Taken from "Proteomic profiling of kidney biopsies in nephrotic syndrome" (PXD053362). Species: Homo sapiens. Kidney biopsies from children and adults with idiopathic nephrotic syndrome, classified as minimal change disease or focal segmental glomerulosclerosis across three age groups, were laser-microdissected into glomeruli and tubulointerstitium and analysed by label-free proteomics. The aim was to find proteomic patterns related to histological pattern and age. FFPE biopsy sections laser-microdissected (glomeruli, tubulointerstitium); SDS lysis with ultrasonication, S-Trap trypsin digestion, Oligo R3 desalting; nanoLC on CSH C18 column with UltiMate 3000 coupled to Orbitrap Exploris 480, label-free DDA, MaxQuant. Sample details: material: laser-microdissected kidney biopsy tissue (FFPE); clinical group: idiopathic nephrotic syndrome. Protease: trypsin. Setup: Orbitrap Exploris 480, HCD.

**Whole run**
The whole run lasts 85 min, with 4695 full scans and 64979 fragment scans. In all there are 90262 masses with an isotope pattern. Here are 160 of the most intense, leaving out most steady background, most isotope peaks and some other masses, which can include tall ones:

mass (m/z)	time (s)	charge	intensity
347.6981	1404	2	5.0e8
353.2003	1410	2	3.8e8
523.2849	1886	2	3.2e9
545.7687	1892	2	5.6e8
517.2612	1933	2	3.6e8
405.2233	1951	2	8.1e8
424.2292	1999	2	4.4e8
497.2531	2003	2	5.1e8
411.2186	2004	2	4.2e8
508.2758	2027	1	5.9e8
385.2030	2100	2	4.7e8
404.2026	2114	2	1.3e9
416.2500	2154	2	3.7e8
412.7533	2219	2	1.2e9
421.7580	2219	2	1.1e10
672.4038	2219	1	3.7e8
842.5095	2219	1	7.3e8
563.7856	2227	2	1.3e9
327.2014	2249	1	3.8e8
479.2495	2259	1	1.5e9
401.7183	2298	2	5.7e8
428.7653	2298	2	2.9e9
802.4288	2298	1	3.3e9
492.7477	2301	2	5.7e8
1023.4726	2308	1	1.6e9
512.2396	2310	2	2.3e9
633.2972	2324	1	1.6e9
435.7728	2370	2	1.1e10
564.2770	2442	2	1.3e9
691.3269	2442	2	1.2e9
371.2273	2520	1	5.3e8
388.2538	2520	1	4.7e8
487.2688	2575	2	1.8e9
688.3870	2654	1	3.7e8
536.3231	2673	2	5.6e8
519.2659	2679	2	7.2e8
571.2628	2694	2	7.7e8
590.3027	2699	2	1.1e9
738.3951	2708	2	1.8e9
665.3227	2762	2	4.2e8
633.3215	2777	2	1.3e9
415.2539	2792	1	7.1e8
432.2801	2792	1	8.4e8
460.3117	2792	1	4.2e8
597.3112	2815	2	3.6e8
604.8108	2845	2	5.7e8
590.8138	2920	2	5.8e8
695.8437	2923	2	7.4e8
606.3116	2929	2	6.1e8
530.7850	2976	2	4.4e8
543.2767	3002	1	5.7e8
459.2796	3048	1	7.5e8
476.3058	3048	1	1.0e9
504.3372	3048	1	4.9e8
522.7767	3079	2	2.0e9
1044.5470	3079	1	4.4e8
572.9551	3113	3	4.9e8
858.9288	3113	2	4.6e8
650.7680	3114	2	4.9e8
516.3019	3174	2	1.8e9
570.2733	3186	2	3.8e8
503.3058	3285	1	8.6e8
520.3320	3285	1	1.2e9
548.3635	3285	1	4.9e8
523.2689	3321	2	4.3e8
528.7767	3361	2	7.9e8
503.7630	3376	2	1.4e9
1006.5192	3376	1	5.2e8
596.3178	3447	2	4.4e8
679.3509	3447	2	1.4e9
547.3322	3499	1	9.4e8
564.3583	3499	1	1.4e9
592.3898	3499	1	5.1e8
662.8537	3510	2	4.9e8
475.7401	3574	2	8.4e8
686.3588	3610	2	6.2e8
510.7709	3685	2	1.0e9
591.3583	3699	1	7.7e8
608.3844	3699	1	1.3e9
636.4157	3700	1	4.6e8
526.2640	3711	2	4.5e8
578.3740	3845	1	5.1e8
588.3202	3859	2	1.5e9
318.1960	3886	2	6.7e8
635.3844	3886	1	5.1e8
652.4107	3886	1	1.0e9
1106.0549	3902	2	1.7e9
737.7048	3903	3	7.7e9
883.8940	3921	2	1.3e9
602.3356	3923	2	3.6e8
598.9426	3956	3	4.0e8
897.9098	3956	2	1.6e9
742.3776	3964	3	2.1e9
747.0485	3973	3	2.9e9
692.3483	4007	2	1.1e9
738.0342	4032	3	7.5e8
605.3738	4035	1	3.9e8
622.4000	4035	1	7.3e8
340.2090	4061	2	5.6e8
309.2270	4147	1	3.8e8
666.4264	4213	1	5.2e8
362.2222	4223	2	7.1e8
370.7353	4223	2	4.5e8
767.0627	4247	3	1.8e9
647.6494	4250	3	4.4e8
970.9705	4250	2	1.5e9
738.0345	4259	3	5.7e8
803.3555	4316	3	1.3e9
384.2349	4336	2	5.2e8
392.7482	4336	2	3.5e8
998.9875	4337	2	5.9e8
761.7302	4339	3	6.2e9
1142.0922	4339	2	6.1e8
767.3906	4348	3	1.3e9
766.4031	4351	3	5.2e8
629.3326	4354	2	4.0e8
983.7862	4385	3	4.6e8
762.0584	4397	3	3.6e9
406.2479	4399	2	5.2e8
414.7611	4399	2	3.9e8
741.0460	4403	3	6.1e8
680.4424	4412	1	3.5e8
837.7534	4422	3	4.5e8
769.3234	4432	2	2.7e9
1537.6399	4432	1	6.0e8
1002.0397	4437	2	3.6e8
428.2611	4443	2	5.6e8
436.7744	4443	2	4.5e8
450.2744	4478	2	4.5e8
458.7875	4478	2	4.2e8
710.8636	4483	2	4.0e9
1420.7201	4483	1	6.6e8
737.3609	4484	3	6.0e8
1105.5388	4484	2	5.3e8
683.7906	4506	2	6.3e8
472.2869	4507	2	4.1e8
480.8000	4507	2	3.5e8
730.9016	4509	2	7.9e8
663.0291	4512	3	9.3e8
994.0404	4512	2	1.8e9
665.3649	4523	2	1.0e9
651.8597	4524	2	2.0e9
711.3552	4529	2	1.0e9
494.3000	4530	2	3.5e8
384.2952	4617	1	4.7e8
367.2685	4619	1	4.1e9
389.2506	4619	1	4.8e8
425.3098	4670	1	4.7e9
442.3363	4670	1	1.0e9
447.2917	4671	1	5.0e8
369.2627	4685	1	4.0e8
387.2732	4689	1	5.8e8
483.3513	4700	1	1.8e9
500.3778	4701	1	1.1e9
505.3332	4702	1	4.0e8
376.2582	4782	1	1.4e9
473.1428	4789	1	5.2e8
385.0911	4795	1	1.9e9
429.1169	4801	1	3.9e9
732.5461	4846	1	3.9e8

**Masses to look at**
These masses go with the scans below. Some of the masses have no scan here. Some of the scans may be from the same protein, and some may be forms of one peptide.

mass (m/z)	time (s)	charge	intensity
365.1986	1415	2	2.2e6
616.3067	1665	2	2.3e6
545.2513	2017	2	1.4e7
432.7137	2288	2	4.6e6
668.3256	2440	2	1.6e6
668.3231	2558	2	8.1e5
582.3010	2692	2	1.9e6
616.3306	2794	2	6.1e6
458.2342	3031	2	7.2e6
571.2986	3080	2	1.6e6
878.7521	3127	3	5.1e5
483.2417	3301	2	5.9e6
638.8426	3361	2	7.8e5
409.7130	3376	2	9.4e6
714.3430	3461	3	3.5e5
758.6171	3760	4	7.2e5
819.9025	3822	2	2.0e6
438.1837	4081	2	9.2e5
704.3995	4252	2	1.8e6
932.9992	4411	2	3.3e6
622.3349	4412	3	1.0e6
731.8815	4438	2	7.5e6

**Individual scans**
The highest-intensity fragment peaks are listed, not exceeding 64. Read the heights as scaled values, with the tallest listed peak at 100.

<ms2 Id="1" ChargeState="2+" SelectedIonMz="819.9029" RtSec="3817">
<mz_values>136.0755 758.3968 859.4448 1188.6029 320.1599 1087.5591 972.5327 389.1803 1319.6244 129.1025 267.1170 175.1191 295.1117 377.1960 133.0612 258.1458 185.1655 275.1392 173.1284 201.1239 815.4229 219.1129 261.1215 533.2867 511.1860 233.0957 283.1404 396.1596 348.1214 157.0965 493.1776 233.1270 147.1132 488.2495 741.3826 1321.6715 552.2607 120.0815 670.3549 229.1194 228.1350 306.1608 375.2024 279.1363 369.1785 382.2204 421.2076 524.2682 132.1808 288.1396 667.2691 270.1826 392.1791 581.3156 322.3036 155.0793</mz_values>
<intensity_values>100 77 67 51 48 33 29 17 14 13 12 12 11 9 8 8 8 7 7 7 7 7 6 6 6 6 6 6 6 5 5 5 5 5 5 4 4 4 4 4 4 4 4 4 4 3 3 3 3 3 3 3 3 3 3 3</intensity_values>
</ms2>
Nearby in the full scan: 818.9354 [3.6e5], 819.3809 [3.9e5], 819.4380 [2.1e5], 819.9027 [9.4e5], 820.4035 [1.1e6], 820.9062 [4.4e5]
Peak assignments: y1 = 175.1191 | y2 = 306.1608 | y3 = 377.1960 | y5 = 533.2867 | y7 = 758.3968 | y8 = 859.4448 | y9 = 972.5327 | y10 = 1087.5591 | y11 = 1188.6029 | b2 = 157.0965 | b3 = 320.1599 | b6 = 667.2691 | a2 = 129.1025 | internal DI-CO = 201.1239 | internal GVA = 228.1350 | internal DI = 229.1194 | internal MT = 233.0957 | internal YM-CO = 267.1170 | internal PQG = 283.1404 | internal YM = 295.1117 | internal MTD = 348.1214 | internal YMT = 396.1596 | internal YMTD = 511.1860 | immonium Y = 136.0755
Assignment: GVYMTDITPQGVAMR
Conf.: secure, 99%

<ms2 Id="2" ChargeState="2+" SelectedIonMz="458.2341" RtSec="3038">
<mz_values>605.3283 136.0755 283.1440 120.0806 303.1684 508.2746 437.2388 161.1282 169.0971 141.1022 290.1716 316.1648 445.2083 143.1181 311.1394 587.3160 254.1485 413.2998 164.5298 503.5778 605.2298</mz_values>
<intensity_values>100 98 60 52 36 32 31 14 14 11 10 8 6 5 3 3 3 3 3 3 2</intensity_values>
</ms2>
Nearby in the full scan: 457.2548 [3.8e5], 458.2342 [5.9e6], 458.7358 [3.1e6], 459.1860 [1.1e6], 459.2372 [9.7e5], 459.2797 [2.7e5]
Peak assignments: y1 = 161.1282 | y2 = 290.1716 | y3 = 437.2388 | y4 = 508.2746 | y5 = 605.3283 | y5 2+ = 303.1684 | b2 = 311.1394 | y1-H2O = 143.1181 | y5-H2O = 587.3160 | a2 = 283.1440 | internal PA-CO = 141.1022 | internal PA = 169.0971 | internal FPA = 316.1648 | internal PAFE = 445.2083 | immonium F = 120.0806 | immonium Y = 136.0755
Assignment: YFPAFEK[Methyl]
Conf.: probable, 90%

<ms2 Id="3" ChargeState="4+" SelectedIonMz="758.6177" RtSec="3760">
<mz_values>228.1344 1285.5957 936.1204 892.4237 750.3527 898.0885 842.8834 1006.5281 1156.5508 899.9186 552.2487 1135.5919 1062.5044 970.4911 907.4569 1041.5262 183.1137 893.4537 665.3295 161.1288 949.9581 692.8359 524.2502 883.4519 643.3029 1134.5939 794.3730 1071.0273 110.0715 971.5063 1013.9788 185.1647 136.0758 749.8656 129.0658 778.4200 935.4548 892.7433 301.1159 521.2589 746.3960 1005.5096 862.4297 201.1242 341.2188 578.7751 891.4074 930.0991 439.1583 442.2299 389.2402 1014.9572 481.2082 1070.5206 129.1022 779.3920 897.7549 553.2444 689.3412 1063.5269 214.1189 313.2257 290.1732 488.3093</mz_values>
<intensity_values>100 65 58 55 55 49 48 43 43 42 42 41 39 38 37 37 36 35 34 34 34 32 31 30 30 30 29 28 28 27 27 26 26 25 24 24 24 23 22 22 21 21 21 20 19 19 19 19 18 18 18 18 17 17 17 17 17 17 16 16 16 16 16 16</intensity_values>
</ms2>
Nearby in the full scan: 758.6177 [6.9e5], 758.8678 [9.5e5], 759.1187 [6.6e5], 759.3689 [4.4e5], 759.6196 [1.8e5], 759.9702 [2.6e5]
Peak assignments: y2 = 290.1732 | y3 = 389.2402 | y4 = 488.3093 | y6 = 746.3960 | y7 = 883.4519 | y7 2+ = 442.2299 | y8 = 970.4911 | y9 = 1041.5262 | y9 2+ = 521.2589 | y10 = 1156.5508 | y10 2+ = 578.7751 | y11 = 1285.5957 | y11 2+ = 643.3029 | y12 2+ = 692.8359 | y13 2+ = 749.8656 | y15 2+ = 842.8834 | y16 2+ = 899.9186 | y18 2+ = 1013.9788 | y19 2+ = 1070.5206 | y24 3+ = 897.7549 | y25 3+ = 935.4548 | b2 = 129.0658 | b3 = 228.1344 | b4 = 341.2188 | b11 = 1134.5939 | y1-H2O = 129.1022 | y16-NH3 2+ = 891.4074 | a4 = 313.2257 | internal VN = 214.1189 | internal NGE = 301.1159 | internal ADDH = 439.1583 | internal DDHL = 481.2082 | immonium H = 110.0715 | y24 3+ M+1 = 898.0885 | y19 2+ M+1 = 1071.0273 | b11 M+1 = 1135.5919
Assignment: AGVLADDHLIEVNGENVEDASHEEVVE[Methyl]K
Conf.: favoured, 75%
Also possible: AGVLADDHLIEVNGENVEDASHEEVVEK[Methyl] (outside chance, 15%)

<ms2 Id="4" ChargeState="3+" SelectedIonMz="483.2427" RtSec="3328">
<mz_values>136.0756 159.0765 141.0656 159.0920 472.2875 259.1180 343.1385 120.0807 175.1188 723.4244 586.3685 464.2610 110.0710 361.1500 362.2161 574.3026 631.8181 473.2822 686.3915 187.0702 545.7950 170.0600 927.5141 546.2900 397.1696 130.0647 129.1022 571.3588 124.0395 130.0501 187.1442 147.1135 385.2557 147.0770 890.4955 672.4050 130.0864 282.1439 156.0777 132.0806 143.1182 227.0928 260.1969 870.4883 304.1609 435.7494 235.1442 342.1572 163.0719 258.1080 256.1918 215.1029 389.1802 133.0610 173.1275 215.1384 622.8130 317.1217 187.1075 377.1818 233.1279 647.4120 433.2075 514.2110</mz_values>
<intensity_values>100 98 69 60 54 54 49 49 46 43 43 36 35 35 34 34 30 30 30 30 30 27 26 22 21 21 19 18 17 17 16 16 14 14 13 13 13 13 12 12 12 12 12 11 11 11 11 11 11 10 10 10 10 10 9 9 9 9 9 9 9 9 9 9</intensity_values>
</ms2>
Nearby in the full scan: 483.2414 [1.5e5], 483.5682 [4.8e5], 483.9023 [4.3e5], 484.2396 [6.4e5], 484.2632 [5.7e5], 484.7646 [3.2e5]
Peak assignments: y1 = 175.1188 | y4 = 473.2822 | y5 = 586.3685 | y6 = 723.4244 | y6 2+ = 362.2161 | y7 = 870.4883 | y7 2+ = 435.7494 | y8 = 927.5141 | y8 2+ = 464.2610 | y9 2+ = 545.7950 | y10 2+ = 574.3026 | b2 = 187.0702 | y11-NH3 2+ = 622.8130 | a2 = 159.0765 | internal GFH = 342.1572 | immonium H = 110.0710 | immonium F = 120.0807 | immonium Y = 136.0756
Assignment: GENGYGFHLNAIR
Conf.: secure, 99%

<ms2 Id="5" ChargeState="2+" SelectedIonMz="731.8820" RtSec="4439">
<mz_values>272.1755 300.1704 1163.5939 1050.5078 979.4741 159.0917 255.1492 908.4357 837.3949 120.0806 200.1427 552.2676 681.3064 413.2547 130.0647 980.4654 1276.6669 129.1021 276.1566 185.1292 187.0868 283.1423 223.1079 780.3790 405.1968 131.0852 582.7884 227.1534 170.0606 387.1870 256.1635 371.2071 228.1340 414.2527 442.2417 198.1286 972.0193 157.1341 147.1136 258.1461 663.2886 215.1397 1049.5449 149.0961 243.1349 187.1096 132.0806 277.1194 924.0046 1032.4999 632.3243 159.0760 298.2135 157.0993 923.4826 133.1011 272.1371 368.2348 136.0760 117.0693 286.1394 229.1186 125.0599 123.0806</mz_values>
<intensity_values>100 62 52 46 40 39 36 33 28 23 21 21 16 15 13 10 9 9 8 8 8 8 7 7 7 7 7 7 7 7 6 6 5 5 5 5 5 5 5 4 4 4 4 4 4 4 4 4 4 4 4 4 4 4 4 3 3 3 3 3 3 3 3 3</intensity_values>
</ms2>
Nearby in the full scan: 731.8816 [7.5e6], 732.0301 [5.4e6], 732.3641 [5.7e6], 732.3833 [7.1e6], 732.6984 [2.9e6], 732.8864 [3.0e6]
Peak assignments: y1 = 147.1136 | y2 = 276.1566 | y3 = 405.1968 | y4 = 552.2676 | y5 = 681.3064 | y6 = 780.3790 | y7 = 837.3949 | y8 = 908.4357 | y9 = 979.4741 | y10 = 1050.5078 | y11 = 1163.5939 | y12 = 1276.6669 | b2 = 300.1704 | b3 = 413.2547 | y1-H2O = 129.1021 | y2-H2O = 258.1461 | y3-H2O = 387.1870 | y5-H2O = 663.2886 | y10-H2O = 1032.4999 | a2 = 272.1755 | internal LA-CO = 157.1341 | internal LA = 185.1292 | internal AGV = 228.1340 | internal VE = 229.1186 | internal LAA = 256.1635 | internal EF = 277.1194 | internal GVE = 286.1394 | internal LLA = 298.2135 | immonium F = 120.0806 | immonium W = 159.0917
Assignment: WLLAAAGVEFEEK
Conf.: secure, 99%

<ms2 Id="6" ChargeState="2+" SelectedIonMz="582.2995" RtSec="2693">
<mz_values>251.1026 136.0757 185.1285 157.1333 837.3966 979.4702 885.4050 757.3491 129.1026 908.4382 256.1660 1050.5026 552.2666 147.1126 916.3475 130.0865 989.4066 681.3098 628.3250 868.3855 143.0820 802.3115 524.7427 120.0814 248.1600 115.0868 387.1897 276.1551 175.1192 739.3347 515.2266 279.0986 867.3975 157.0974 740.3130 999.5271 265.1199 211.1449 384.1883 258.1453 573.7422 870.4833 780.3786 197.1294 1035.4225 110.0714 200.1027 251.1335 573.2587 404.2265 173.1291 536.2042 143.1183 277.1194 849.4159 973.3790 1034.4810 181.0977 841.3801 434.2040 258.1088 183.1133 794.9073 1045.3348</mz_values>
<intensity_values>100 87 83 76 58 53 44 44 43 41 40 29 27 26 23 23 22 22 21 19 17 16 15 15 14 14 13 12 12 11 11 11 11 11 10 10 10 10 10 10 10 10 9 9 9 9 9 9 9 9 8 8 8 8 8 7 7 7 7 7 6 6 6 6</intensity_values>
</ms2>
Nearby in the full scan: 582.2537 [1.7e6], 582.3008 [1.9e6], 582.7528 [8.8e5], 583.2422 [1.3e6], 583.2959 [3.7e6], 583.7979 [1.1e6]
Against scan 5, this peptide measures about 299.16 Da lighter. Shared peaks include that scan's y2, y4, y5, y6, y7, y8, y9 and y10.
Peak assignments: y1 = 147.1126 | y2 = 276.1551 | y4 = 552.2666 | y5 = 681.3098 | y6 = 780.3786 | y7 = 837.3966 | y8 = 908.4382 | y9 = 979.4702 | y10 = 1050.5026 | b2 = 185.1285 | b3 = 256.1660 | y1-H2O = 129.1026 | y1-NH3 = 130.0865 | y2-H2O = 258.1453 | y3-H2O = 387.1897 | a2 = 157.1333 | internal AA-CO = 115.0868 | internal AA = 143.0820 | internal GV = 157.0974 | internal AAG = 200.1027 | internal EF = 277.1194 | immonium F = 120.0814
Assignment: LAAAGVEFEEK
Conf.: secure, 99%

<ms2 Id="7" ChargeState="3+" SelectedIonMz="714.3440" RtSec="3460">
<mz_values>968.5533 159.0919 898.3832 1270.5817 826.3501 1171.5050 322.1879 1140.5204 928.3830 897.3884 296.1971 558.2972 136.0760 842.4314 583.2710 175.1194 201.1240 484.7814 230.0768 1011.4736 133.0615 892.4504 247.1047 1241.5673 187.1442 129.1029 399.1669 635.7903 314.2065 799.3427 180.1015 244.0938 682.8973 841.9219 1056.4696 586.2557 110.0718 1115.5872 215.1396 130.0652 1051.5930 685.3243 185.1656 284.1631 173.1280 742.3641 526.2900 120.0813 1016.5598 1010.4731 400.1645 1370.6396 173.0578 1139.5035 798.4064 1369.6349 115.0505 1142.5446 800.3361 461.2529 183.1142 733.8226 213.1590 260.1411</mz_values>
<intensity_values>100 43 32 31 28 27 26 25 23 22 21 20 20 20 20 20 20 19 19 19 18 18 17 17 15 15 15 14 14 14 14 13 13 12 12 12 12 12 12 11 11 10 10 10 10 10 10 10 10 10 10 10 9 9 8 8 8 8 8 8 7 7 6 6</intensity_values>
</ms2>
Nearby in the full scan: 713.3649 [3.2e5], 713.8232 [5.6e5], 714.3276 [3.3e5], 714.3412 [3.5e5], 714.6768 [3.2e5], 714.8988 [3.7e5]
Peak assignments: y1 = 175.1194 | y4 = 583.2710 | y6 = 799.3427 | y7 = 928.3830 | y8 = 1056.4696 | y9 = 1171.5050 | y9 2+ = 586.2557 | y10 = 1270.5817 | y10 2+ = 635.7903 | y11 = 1369.6349 | y11 2+ = 685.3243 | y13 2+ = 798.4064 | y14 2+ = 841.9219 | y15 2+ = 892.4504 | b2 = 115.0505 | b3 = 230.0768 | internal SLL-H2O = 296.1971 | internal SLL = 314.2065 | immonium Y = 136.0760 | y11 M+1 = 1370.6396
Assignment: GGDQTSLLVVDKETDNMYR
Conf.: secure, 99%

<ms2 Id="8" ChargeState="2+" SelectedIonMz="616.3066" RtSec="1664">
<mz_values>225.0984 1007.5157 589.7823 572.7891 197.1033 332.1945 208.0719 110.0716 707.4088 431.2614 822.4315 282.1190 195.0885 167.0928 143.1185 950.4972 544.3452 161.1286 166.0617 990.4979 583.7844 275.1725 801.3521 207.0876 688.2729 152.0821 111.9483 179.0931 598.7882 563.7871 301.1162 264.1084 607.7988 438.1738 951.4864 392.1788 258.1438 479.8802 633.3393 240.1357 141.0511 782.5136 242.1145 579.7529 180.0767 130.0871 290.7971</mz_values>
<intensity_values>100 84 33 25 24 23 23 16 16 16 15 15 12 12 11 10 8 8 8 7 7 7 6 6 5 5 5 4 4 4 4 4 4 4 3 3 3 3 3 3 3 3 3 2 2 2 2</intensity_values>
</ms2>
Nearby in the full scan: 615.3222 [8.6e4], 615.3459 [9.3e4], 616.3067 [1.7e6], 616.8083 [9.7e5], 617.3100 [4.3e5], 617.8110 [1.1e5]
Peak assignments: nothing assigned
Assignment: not identified

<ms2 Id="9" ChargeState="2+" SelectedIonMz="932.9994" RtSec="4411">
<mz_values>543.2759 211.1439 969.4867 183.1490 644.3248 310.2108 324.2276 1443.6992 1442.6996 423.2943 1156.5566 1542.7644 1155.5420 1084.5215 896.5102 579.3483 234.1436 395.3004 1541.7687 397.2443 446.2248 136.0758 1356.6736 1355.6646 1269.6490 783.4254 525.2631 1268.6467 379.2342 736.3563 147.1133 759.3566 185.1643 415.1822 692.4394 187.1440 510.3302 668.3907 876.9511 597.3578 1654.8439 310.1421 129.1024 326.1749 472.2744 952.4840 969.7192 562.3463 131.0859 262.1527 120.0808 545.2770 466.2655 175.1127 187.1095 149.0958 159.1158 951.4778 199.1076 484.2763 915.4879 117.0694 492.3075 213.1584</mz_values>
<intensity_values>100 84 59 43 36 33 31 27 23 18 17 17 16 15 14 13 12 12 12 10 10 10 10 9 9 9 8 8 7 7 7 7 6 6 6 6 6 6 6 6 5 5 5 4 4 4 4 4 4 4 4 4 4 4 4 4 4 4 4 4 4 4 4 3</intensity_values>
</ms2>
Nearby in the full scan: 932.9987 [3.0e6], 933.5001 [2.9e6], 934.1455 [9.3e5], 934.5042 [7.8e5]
Peak assignments: y1 = 147.1133 | y2 = 234.1436 | y4 = 446.2248 | y5 = 543.2759 | y6 = 644.3248 | y7 = 759.3566 | y9 = 969.4867 | y10 = 1084.5215 | y11 = 1155.5420 | y12 = 1268.6467 | y13 = 1355.6646 | y14 = 1442.6996 | y15 = 1541.7687 | y16 = 1654.8439 | b2 = 211.1439 | b3 = 324.2276 | b4 = 423.2943 | b5 = 510.3302 | b6 = 597.3578 | b9 = 896.5102 | y1-H2O = 129.1024 | y5-H2O = 525.2631 | y9-H2O = 951.4778 | b6-H2O = 579.3483 | b7-H2O = 692.4394 | a2 = 183.1490 | a4 = 395.3004 | internal IV-CO = 185.1643 | internal VS = 187.1095 | internal TP = 199.1076 | internal IV = 213.1584 | internal PPD = 310.1421 | internal PIV = 310.2108 | internal PIVS = 397.2443 | internal PIVSS = 484.2763 | y9-H2O M+1 = 952.4840 | y12 M+1 = 1269.6490 | y13 M+1 = 1356.6736 | y14 M+1 = 1443.6992 | y15 M+1 = 1542.7644
Assignment: IPIVSSLADPLDTPPDSK
Conf.: secure, 99%

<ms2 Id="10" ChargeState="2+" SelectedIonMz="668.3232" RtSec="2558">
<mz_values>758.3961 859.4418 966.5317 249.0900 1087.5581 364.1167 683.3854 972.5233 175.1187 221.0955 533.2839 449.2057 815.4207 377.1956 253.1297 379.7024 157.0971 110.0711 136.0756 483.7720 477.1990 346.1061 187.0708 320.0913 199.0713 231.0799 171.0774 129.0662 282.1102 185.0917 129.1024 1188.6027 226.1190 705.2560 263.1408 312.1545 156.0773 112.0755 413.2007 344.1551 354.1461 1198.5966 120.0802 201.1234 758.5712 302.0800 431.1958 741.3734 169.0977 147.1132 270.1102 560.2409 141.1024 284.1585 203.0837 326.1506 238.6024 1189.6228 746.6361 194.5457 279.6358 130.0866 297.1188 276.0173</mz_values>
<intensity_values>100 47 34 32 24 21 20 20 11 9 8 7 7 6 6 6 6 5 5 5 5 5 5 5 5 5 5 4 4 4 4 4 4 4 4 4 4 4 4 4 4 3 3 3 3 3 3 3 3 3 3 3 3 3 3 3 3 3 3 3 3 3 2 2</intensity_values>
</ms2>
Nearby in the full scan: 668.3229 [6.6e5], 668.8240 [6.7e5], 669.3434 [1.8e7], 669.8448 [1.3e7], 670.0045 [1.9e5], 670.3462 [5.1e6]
Against scan 1, the neutral mass is about 303.16 Da lighter. Shared peaks include scan 1's y1, y3, y5, y7, y8, y9, y10 and y11. Shifted by that mass: that scan's b6 to 364.1167 (b3 here).
Peak assignments: y1 = 175.1187 | y3 = 377.1956 | y5 = 533.2839 | y7 = 758.3961 | y7 2+ = 379.7024 | y8 = 859.4418 | y9 = 972.5233 | y10 = 1087.5581 | y11 = 1188.6027 | b2 = 249.0900 | b3 = 364.1167 | b4 = 477.1990 | y7-NH3 = 741.3734 | b2-CH4SO = 185.0917 | b2-H2O = 231.0799 | b3-H2O = 346.1061 | b4-CH4SO = 413.2007 | b5-H2O = 560.2409 | a2 = 221.0955 | a4 = 449.2057 | internal GV-CO = 129.1024 | internal GV = 157.0971 | internal AM = 203.0837 | internal PQ = 226.1190
Assignment: M[Oxidation]TDITPQGVAMR
Conf.: secure, 99%

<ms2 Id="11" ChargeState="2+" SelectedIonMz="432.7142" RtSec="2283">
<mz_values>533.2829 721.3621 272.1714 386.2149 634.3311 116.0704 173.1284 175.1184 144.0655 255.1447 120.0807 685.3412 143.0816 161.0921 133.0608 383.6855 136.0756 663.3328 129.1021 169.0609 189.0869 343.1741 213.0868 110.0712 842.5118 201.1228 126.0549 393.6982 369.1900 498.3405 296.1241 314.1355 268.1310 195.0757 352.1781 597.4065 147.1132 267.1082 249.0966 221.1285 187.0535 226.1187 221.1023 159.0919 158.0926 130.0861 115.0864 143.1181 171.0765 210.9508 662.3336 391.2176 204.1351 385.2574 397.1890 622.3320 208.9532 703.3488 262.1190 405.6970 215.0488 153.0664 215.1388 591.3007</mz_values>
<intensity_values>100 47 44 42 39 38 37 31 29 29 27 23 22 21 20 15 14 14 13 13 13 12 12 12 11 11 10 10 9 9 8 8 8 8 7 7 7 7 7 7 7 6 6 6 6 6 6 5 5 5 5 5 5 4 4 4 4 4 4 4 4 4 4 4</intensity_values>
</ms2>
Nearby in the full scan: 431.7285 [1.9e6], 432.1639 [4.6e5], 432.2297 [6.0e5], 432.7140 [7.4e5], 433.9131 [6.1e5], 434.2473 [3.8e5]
Peak assignments: y1 = 175.1184 | y2 = 272.1714 | y3 = 386.2149 | y4 = 533.2829 | y5 = 634.3311 | y6 = 721.3621 | b1 = 144.0655 | y1-NH3 = 158.0926 | y2-NH3 = 255.1447 | y3-NH3 = 369.1900 | y6-H2O = 703.3488 | y6-H2O 2+ = 352.1781 | b2-H2O = 213.0868 | b3-H2O = 314.1355 | a1 = 116.0704 | internal ST-CO = 161.0921 | internal ST-H2O = 171.0765 | internal ST = 189.0869 | internal FN = 262.1190 | immonium F = 120.0807
Assignment: [Acetyl]-TSTFNPR
Conf.: secure, 99%

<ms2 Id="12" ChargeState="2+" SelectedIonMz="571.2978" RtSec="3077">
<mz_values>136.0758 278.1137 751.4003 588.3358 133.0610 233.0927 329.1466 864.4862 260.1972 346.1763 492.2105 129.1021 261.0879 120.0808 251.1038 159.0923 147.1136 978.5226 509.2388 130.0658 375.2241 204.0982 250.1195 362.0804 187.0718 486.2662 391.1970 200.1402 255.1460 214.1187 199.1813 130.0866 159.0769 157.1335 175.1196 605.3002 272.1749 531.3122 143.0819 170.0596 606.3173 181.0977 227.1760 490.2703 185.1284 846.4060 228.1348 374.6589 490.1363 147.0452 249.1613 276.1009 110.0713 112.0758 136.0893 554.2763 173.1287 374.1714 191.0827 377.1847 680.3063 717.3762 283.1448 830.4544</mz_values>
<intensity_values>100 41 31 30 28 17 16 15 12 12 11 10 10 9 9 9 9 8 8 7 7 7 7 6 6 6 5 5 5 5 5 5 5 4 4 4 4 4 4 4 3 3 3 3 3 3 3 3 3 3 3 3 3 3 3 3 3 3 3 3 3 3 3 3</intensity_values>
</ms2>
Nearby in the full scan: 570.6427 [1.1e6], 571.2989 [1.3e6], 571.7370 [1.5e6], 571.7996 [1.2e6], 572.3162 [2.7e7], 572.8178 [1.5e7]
Peak assignments: y1 = 147.1136 | y2 = 260.1972 | y3 = 375.2241 | y4 = 531.3122 | y5 = 588.3358 | y6 = 751.4003 | y7 = 864.4862 | y8 = 978.5226 | b2 = 278.1137 | b3 = 391.1970 | y1-H2O = 129.1021 | y1-NH3 = 130.0866 | b2-NH3 = 261.0879 | b3-NH3 = 374.1714 | a2 = 250.1195 | internal NL-CO = 200.1402 | internal GK[Formyl] = 214.1187 | internal NL = 228.1348 | internal GK[Formyl]D = 329.1466 | internal YGK[Formyl] = 377.1847 | internal LYGK[Formyl] = 490.2703 | internal YGK[Formyl]D = 492.2105 | immonium Y = 136.0758
Assignment: YNLYGK[Formyl]DIK
Conf.: probable, 90%

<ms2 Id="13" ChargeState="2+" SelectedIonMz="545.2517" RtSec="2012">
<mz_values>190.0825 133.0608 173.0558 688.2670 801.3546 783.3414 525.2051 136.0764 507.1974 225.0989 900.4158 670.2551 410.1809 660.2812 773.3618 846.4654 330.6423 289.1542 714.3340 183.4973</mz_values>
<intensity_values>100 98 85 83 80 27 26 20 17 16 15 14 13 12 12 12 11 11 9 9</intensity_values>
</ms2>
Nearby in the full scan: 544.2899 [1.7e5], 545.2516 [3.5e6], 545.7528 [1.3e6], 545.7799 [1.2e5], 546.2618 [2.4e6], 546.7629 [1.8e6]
Peak assignments: y1 = 133.0608 | y2 = 190.0825 | y3 = 289.1542 | b2 = 225.0989 | b4 = 410.1809 | b5 = 525.2051 | b6 = 688.2670 | b7 = 801.3546 | b8 = 900.4158 | y2-NH3 = 173.0558 | b5-H2O = 507.1974 | b6-H2O = 670.2551 | b7-H2O = 783.3414 | a7 = 773.3618 | immonium Y = 136.0764
Assignment: SHGQDYLVGN
Conf.: secure, 99%

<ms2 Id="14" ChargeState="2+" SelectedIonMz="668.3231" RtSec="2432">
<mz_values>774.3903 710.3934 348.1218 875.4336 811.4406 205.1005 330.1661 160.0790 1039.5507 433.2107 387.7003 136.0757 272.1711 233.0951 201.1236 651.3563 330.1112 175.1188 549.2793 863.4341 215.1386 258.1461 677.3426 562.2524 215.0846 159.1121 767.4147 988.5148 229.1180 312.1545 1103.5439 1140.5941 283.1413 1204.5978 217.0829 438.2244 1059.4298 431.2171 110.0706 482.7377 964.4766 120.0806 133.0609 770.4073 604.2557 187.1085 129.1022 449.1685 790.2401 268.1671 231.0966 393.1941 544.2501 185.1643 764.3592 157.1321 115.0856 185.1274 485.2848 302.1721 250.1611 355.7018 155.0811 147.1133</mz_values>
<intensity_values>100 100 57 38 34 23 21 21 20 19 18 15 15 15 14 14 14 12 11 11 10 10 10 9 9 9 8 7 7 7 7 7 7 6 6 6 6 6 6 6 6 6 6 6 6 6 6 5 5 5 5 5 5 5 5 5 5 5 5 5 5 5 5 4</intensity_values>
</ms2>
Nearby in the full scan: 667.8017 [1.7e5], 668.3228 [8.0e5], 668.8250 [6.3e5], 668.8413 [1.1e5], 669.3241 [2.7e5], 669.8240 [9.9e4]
Peak assignments: y1 = 175.1188 | y3 = 393.1941 | y5 = 549.2793 | y6 = 677.3426 | y7 = 774.3903 | y7 2+ = 387.7003 | y8 = 875.4336 | y8 2+ = 438.2244 | y9 = 988.5148 | y10 = 1103.5439 | y11 = 1204.5978 | b2 = 233.0951 | b3 = 348.1218 | b5 = 562.2524 | y5-CH4SO = 485.2848 | y7-CH4SO = 710.3934 | y7-CH4SO 2+ = 355.7018 | y8-CH4SO = 811.4406 | y10-CH4SO = 1039.5507 | y11-CH4SO = 1140.5941 | b2-H2O = 215.0846 | b3-H2O = 330.1112 | b5-H2O = 544.2501 | a2 = 205.1005 | internal DI-CO = 201.1236 | internal IT = 215.1386 | internal TD = 217.0829 | internal DI = 229.1180 | internal PQG = 283.1413 | internal TDI-H2O = 312.1545 | internal TDI = 330.1661
Assignment: MTDITPQGVAM[Oxidation]R
Conf.: secure, 99%

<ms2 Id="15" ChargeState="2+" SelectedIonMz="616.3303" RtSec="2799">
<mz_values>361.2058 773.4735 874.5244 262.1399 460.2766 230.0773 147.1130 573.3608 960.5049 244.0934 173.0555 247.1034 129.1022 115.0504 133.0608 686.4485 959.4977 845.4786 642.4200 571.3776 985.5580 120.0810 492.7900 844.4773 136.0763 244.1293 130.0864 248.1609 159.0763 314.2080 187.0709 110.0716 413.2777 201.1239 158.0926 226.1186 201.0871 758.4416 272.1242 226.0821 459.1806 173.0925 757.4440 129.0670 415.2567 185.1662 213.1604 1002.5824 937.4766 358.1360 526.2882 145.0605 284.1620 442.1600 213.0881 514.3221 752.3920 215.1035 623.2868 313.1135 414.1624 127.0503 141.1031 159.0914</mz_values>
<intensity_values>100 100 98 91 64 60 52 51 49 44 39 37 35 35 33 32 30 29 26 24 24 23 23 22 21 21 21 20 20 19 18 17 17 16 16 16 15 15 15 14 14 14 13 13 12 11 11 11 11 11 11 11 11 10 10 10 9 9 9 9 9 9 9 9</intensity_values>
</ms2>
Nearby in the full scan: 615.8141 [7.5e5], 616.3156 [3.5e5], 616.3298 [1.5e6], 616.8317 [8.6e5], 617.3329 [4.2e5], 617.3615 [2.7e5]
Relative to scan 7, this peptide measures about 909.36 Da lighter. The peaks in common include that scan's b2 and b3. Moved by the same mass: that scan's y9 to 262.1399 (y2 here), y11 to 460.2766 (y4 here).
Peak assignments: y1 = 147.1130 | y2 = 262.1399 | y3 = 361.2058 | y4 = 460.2766 | y5 = 573.3608 | y6 = 686.4485 | y7 = 773.4735 | y8 = 874.5244 | y9 = 1002.5824 | b2 = 115.0504 | b3 = 230.0773 | b4 = 358.1360 | b5 = 459.1806 | y1-H2O = 129.1022 | y1-NH3 = 130.0864 | y2-H2O = 244.1293 | y9-NH3 = 985.5580 | y9-H2O 2+ = 492.7900 | b5-NH3 = 442.1600 | internal GD-CO = 145.0605 | internal GD = 173.0555 | internal LV-CO = 185.1662 | internal SL = 201.1239 | internal LV = 213.1604 | internal VD = 215.1035 | internal DQ = 244.0934 | internal SLL = 314.2080 | internal SLLV = 413.2777 | internal TSLL = 415.2567
Assignment: GGDQTSLLVVDK
Conf.: secure, 99%

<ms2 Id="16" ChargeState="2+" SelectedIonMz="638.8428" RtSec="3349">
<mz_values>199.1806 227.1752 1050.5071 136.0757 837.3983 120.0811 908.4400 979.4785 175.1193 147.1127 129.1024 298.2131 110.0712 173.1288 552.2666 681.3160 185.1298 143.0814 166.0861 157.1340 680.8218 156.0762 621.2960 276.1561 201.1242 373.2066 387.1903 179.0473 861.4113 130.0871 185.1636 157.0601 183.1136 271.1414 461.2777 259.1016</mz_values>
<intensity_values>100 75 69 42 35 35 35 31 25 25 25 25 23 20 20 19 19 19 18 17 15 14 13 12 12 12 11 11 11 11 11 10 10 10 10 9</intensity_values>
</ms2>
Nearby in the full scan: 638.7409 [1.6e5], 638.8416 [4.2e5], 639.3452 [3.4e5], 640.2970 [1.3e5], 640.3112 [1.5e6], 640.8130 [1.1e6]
Against scan 6, the neutral mass is about 113.09 Da heavier. Shared peaks include that scan's y1, y2, y4, y5, y7, y8, y9 and y10. Shifted by that mass: scan 6's b2 to 298.2131 (b3 here).
Peak assignments: y1 = 147.1127 | y2 = 276.1561 | y4 = 552.2666 | y5 = 681.3160 | y7 = 837.3983 | y8 = 908.4400 | y9 = 979.4785 | y10 = 1050.5071 | b2 = 227.1752 | b3 = 298.2131 | y1-H2O = 129.1024 | y1-NH3 = 130.0871 | y3-H2O = 387.1903 | a2 = 199.1806 | internal AA = 143.0814 | internal LA-CO = 157.1340 | internal LA = 185.1298 | internal AAAG = 271.1414 | immonium F = 120.0811
Assignment: LLAAAGVEFEEK
Conf.: secure, 99%

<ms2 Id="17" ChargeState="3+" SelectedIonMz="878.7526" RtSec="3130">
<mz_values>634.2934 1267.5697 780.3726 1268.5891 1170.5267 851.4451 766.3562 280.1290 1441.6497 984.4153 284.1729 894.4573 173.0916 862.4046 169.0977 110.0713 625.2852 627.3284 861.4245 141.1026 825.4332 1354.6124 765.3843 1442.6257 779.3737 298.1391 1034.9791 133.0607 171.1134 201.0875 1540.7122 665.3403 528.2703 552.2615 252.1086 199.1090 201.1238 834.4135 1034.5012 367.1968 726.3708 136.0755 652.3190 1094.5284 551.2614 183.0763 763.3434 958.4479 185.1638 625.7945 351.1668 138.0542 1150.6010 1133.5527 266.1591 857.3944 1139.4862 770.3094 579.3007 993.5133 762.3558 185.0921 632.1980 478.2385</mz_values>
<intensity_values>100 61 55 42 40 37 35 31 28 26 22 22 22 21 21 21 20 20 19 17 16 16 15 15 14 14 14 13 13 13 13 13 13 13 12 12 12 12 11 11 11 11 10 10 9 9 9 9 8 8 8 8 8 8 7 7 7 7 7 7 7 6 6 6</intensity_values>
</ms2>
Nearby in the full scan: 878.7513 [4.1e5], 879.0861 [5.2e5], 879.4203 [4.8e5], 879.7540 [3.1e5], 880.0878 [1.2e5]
Peak assignments: y2 = 284.1729 | y7 = 857.3944 | y8 = 958.4479 | y10 = 1170.5267 | y11 = 1267.5697 | y11 2+ = 634.2934 | y12 = 1354.6124 | y13 = 1441.6497 | y14 = 1540.7122 | y19 2+ = 1034.5012 | y21 2+ = 1133.5527 | b2 = 201.0875 | b3 = 298.1391 | b8 = 765.3843 | b11 = 1094.5284 | y2-H2O = 266.1591 | y11-H2O 2+ = 625.2852 | y14-NH3 2+ = 762.3558 | b2-H2O = 183.0763 | b3-H2O = 280.1290 | b4-H2O = 351.1668 | b9-H2O = 834.4135 | a2 = 173.0916 | internal AP-CO = 141.1026 | internal AP = 169.0977 | internal PT-CO = 171.1134 | internal SP = 185.0921 | internal PT = 199.1090 | internal SL = 201.1238 | internal PAPT = 367.1968 | internal PTSLE = 528.2703 | immonium H = 110.0713
Assignment: EAPAPTPTSLEVSSPPDTTEEVDHK
Conf.: secure, 99%

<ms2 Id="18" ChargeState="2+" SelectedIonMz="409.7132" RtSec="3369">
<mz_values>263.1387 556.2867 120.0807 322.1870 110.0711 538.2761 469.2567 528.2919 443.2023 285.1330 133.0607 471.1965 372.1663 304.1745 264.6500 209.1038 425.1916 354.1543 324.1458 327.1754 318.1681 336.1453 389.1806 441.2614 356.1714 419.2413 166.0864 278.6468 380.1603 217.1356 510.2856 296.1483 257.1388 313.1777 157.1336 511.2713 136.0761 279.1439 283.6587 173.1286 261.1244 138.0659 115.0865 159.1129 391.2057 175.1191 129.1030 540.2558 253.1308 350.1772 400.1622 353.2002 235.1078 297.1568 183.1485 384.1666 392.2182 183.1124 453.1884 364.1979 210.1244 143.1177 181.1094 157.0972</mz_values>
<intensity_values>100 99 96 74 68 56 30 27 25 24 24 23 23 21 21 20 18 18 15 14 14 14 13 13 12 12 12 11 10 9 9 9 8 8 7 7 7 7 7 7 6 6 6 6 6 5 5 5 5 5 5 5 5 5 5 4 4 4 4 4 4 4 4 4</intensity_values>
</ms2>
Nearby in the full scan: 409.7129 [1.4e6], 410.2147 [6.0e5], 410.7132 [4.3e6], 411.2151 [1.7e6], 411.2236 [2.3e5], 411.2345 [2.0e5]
Peak assignments: y1 = 166.0864 | y2 = 263.1387 | b3 = 322.1870 | b4 = 469.2567 | b5 = 556.2867 | b5 2+ = 278.6468 | b6 2+ = 327.1754 | b3-H2O = 304.1745 | b5-H2O = 538.2761 | b6-H2O 2+ = 318.1681 | a2 = 157.1336 | a4 = 441.2614 | a5 = 528.2919 | internal AH-CO = 181.1094 | internal AH = 209.1038 | internal FS = 235.1078 | internal HF-CO = 257.1388 | internal HF = 285.1330 | internal HFS-H2O = 354.1543 | internal AHF = 356.1714 | internal HFS = 372.1663 | internal AHFS = 443.2023 | immonium H = 110.0711 | immonium F = 120.0807
Assignment: LAHFSPF
Conf.: favoured, 70%

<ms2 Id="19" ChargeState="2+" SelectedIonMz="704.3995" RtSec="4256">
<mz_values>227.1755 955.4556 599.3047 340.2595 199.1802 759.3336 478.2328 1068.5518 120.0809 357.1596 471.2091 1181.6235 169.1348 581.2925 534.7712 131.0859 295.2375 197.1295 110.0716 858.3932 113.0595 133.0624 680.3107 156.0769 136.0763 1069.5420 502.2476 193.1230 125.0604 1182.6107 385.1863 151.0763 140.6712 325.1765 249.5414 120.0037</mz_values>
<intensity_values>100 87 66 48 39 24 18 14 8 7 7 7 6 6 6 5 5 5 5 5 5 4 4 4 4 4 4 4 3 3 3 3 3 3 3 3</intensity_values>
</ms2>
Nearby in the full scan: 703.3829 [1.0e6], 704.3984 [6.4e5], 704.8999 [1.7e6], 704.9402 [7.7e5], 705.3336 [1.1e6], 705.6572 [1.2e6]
Peak assignments: y4 = 502.2476 | y5 = 599.3047 | y6 = 759.3336 | y7 = 858.3932 | y8 = 955.4556 | y8 2+ = 478.2328 | y9 = 1068.5518 | y9 2+ = 534.7712 | y10 = 1181.6235 | b2 = 227.1755 | b3 = 340.2595 | y5-H2O = 581.2925 | a2 = 199.1802 | internal PV-CO = 169.1348 | internal PV = 197.1295 | internal PVC[Carbamidomethyl] = 357.1596 | internal PVC[Carbamidomethyl]PPE = 680.3107
Assignment: ILLLPVC[Carbamidomethyl]PPEEK
Conf.: secure, 99%

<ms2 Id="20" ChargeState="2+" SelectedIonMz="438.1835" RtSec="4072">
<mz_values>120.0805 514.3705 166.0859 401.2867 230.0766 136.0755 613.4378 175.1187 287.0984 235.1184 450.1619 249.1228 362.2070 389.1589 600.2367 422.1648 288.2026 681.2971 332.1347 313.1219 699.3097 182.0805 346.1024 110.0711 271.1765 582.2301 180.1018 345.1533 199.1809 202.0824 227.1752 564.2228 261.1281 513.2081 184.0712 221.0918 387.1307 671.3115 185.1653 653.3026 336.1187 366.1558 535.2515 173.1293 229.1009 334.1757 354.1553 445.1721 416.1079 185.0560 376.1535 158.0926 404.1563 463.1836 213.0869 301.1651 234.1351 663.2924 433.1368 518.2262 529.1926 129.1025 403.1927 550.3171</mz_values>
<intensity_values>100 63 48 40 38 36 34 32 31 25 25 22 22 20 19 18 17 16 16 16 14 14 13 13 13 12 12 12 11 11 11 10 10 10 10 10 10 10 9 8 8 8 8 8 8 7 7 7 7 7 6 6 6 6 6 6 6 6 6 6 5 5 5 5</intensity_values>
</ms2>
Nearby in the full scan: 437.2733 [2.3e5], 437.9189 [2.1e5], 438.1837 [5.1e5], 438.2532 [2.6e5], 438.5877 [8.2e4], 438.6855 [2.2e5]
Peak assignments: y1 = 166.0859 | y2 = 313.1219 | b2 = 230.0766 | b3 = 287.0984 | b4 = 450.1619 | y2-CH4SO = 249.1228 | y3-CH4SO = 362.2070 | b4-NH3 = 433.1368 | a2 = 202.0824 | a4 = 422.1648 | internal GYL = 334.1757 | internal DGY = 336.1187 | immonium F = 120.0805 | immonium Y = 136.0755
Assignment: NDGYLM[Oxidation]F
Conf.: secure, 98%

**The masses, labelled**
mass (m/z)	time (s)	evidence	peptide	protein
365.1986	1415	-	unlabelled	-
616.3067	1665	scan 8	unlabelled	-
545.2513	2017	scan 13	SHGQDYLVGN	GSTA1 (or a close relative)
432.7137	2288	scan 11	[Acetyl]-TSTFNPR	PDZK1
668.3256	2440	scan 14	MTDITPQGVAM[Oxidation]R	PDZK1 (or a close relative)
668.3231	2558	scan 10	M[Oxidation]TDITPQGVAMR	PDZK1 (or a close relative)
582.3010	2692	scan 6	LAAAGVEFEEK	GSTA1 (or a close relative)
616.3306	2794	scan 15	GGDQTSLLVVDK	PDZK1 (or a close relative)
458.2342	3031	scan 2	YFPAFEK[Methyl]	GSTA1 (or a close relative)
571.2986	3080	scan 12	YNLYGK[Formyl]DIK	GSTA1 (or a close relative)
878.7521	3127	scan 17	EAPAPTPTSLEVSSPPDTTEEVDHK	PDZK1
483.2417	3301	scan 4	GENGYGFHLNAIR	PDZK1 (or a close relative)
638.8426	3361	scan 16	LLAAAGVEFEEK	GSTA1 (or a close relative)
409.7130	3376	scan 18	LAHFSPF (uncertain)	PDZK1 (or a close relative), if the peptide is right
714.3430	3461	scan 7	GGDQTSLLVVDKETDNMYR	PDZK1 (or a close relative)
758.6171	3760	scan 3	AGVLADDHLIEVNGENVEDASHEEVVE[Methyl]K (site uncertain)	PDZK1 (or a close relative)
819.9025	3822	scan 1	GVYMTDITPQGVAMR	PDZK1 (or a close relative)
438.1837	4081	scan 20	NDGYLM[Oxidation]F	GSTA1 (or a close relative)
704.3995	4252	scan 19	ILLLPVC[Carbamidomethyl]PPEEK	GSTA1
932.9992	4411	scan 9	IPIVSSLADPLDTPPDSK	PDZK1 (or a close relative)
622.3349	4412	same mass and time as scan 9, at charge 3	IPIVSSLADPLDTPPDSK	PDZK1 (or a close relative)
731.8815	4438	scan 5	WLLAAAGVEFEEK	GSTA1 (or a close relative)

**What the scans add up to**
- Scans 1, 3, 4, 7, 9, 10, 11, 14, 15 and 17: 9 peptides of Na(+)/H(+) exchange regulatory cofactor NHE-RF3 (PDZK1, Q5T2W1). These scans cover residues 2-8, 157-199, 311-329, 351-375, 384-396 and 468-485 of its 519 residues. 7 of the peptides could also come from a close relative. Scan 18 may belong here too.
- Scans 2, 5, 6, 12, 13, 16, 19 and 20: 8 peptides of Glutathione S-transferase A1 (GSTA1, P08263). These scans cover residues 21-33, 46-52, 79-87, 106-117, 132-138 and 142-151 of its 222 residues. 7 of the peptides could also come from a close relative.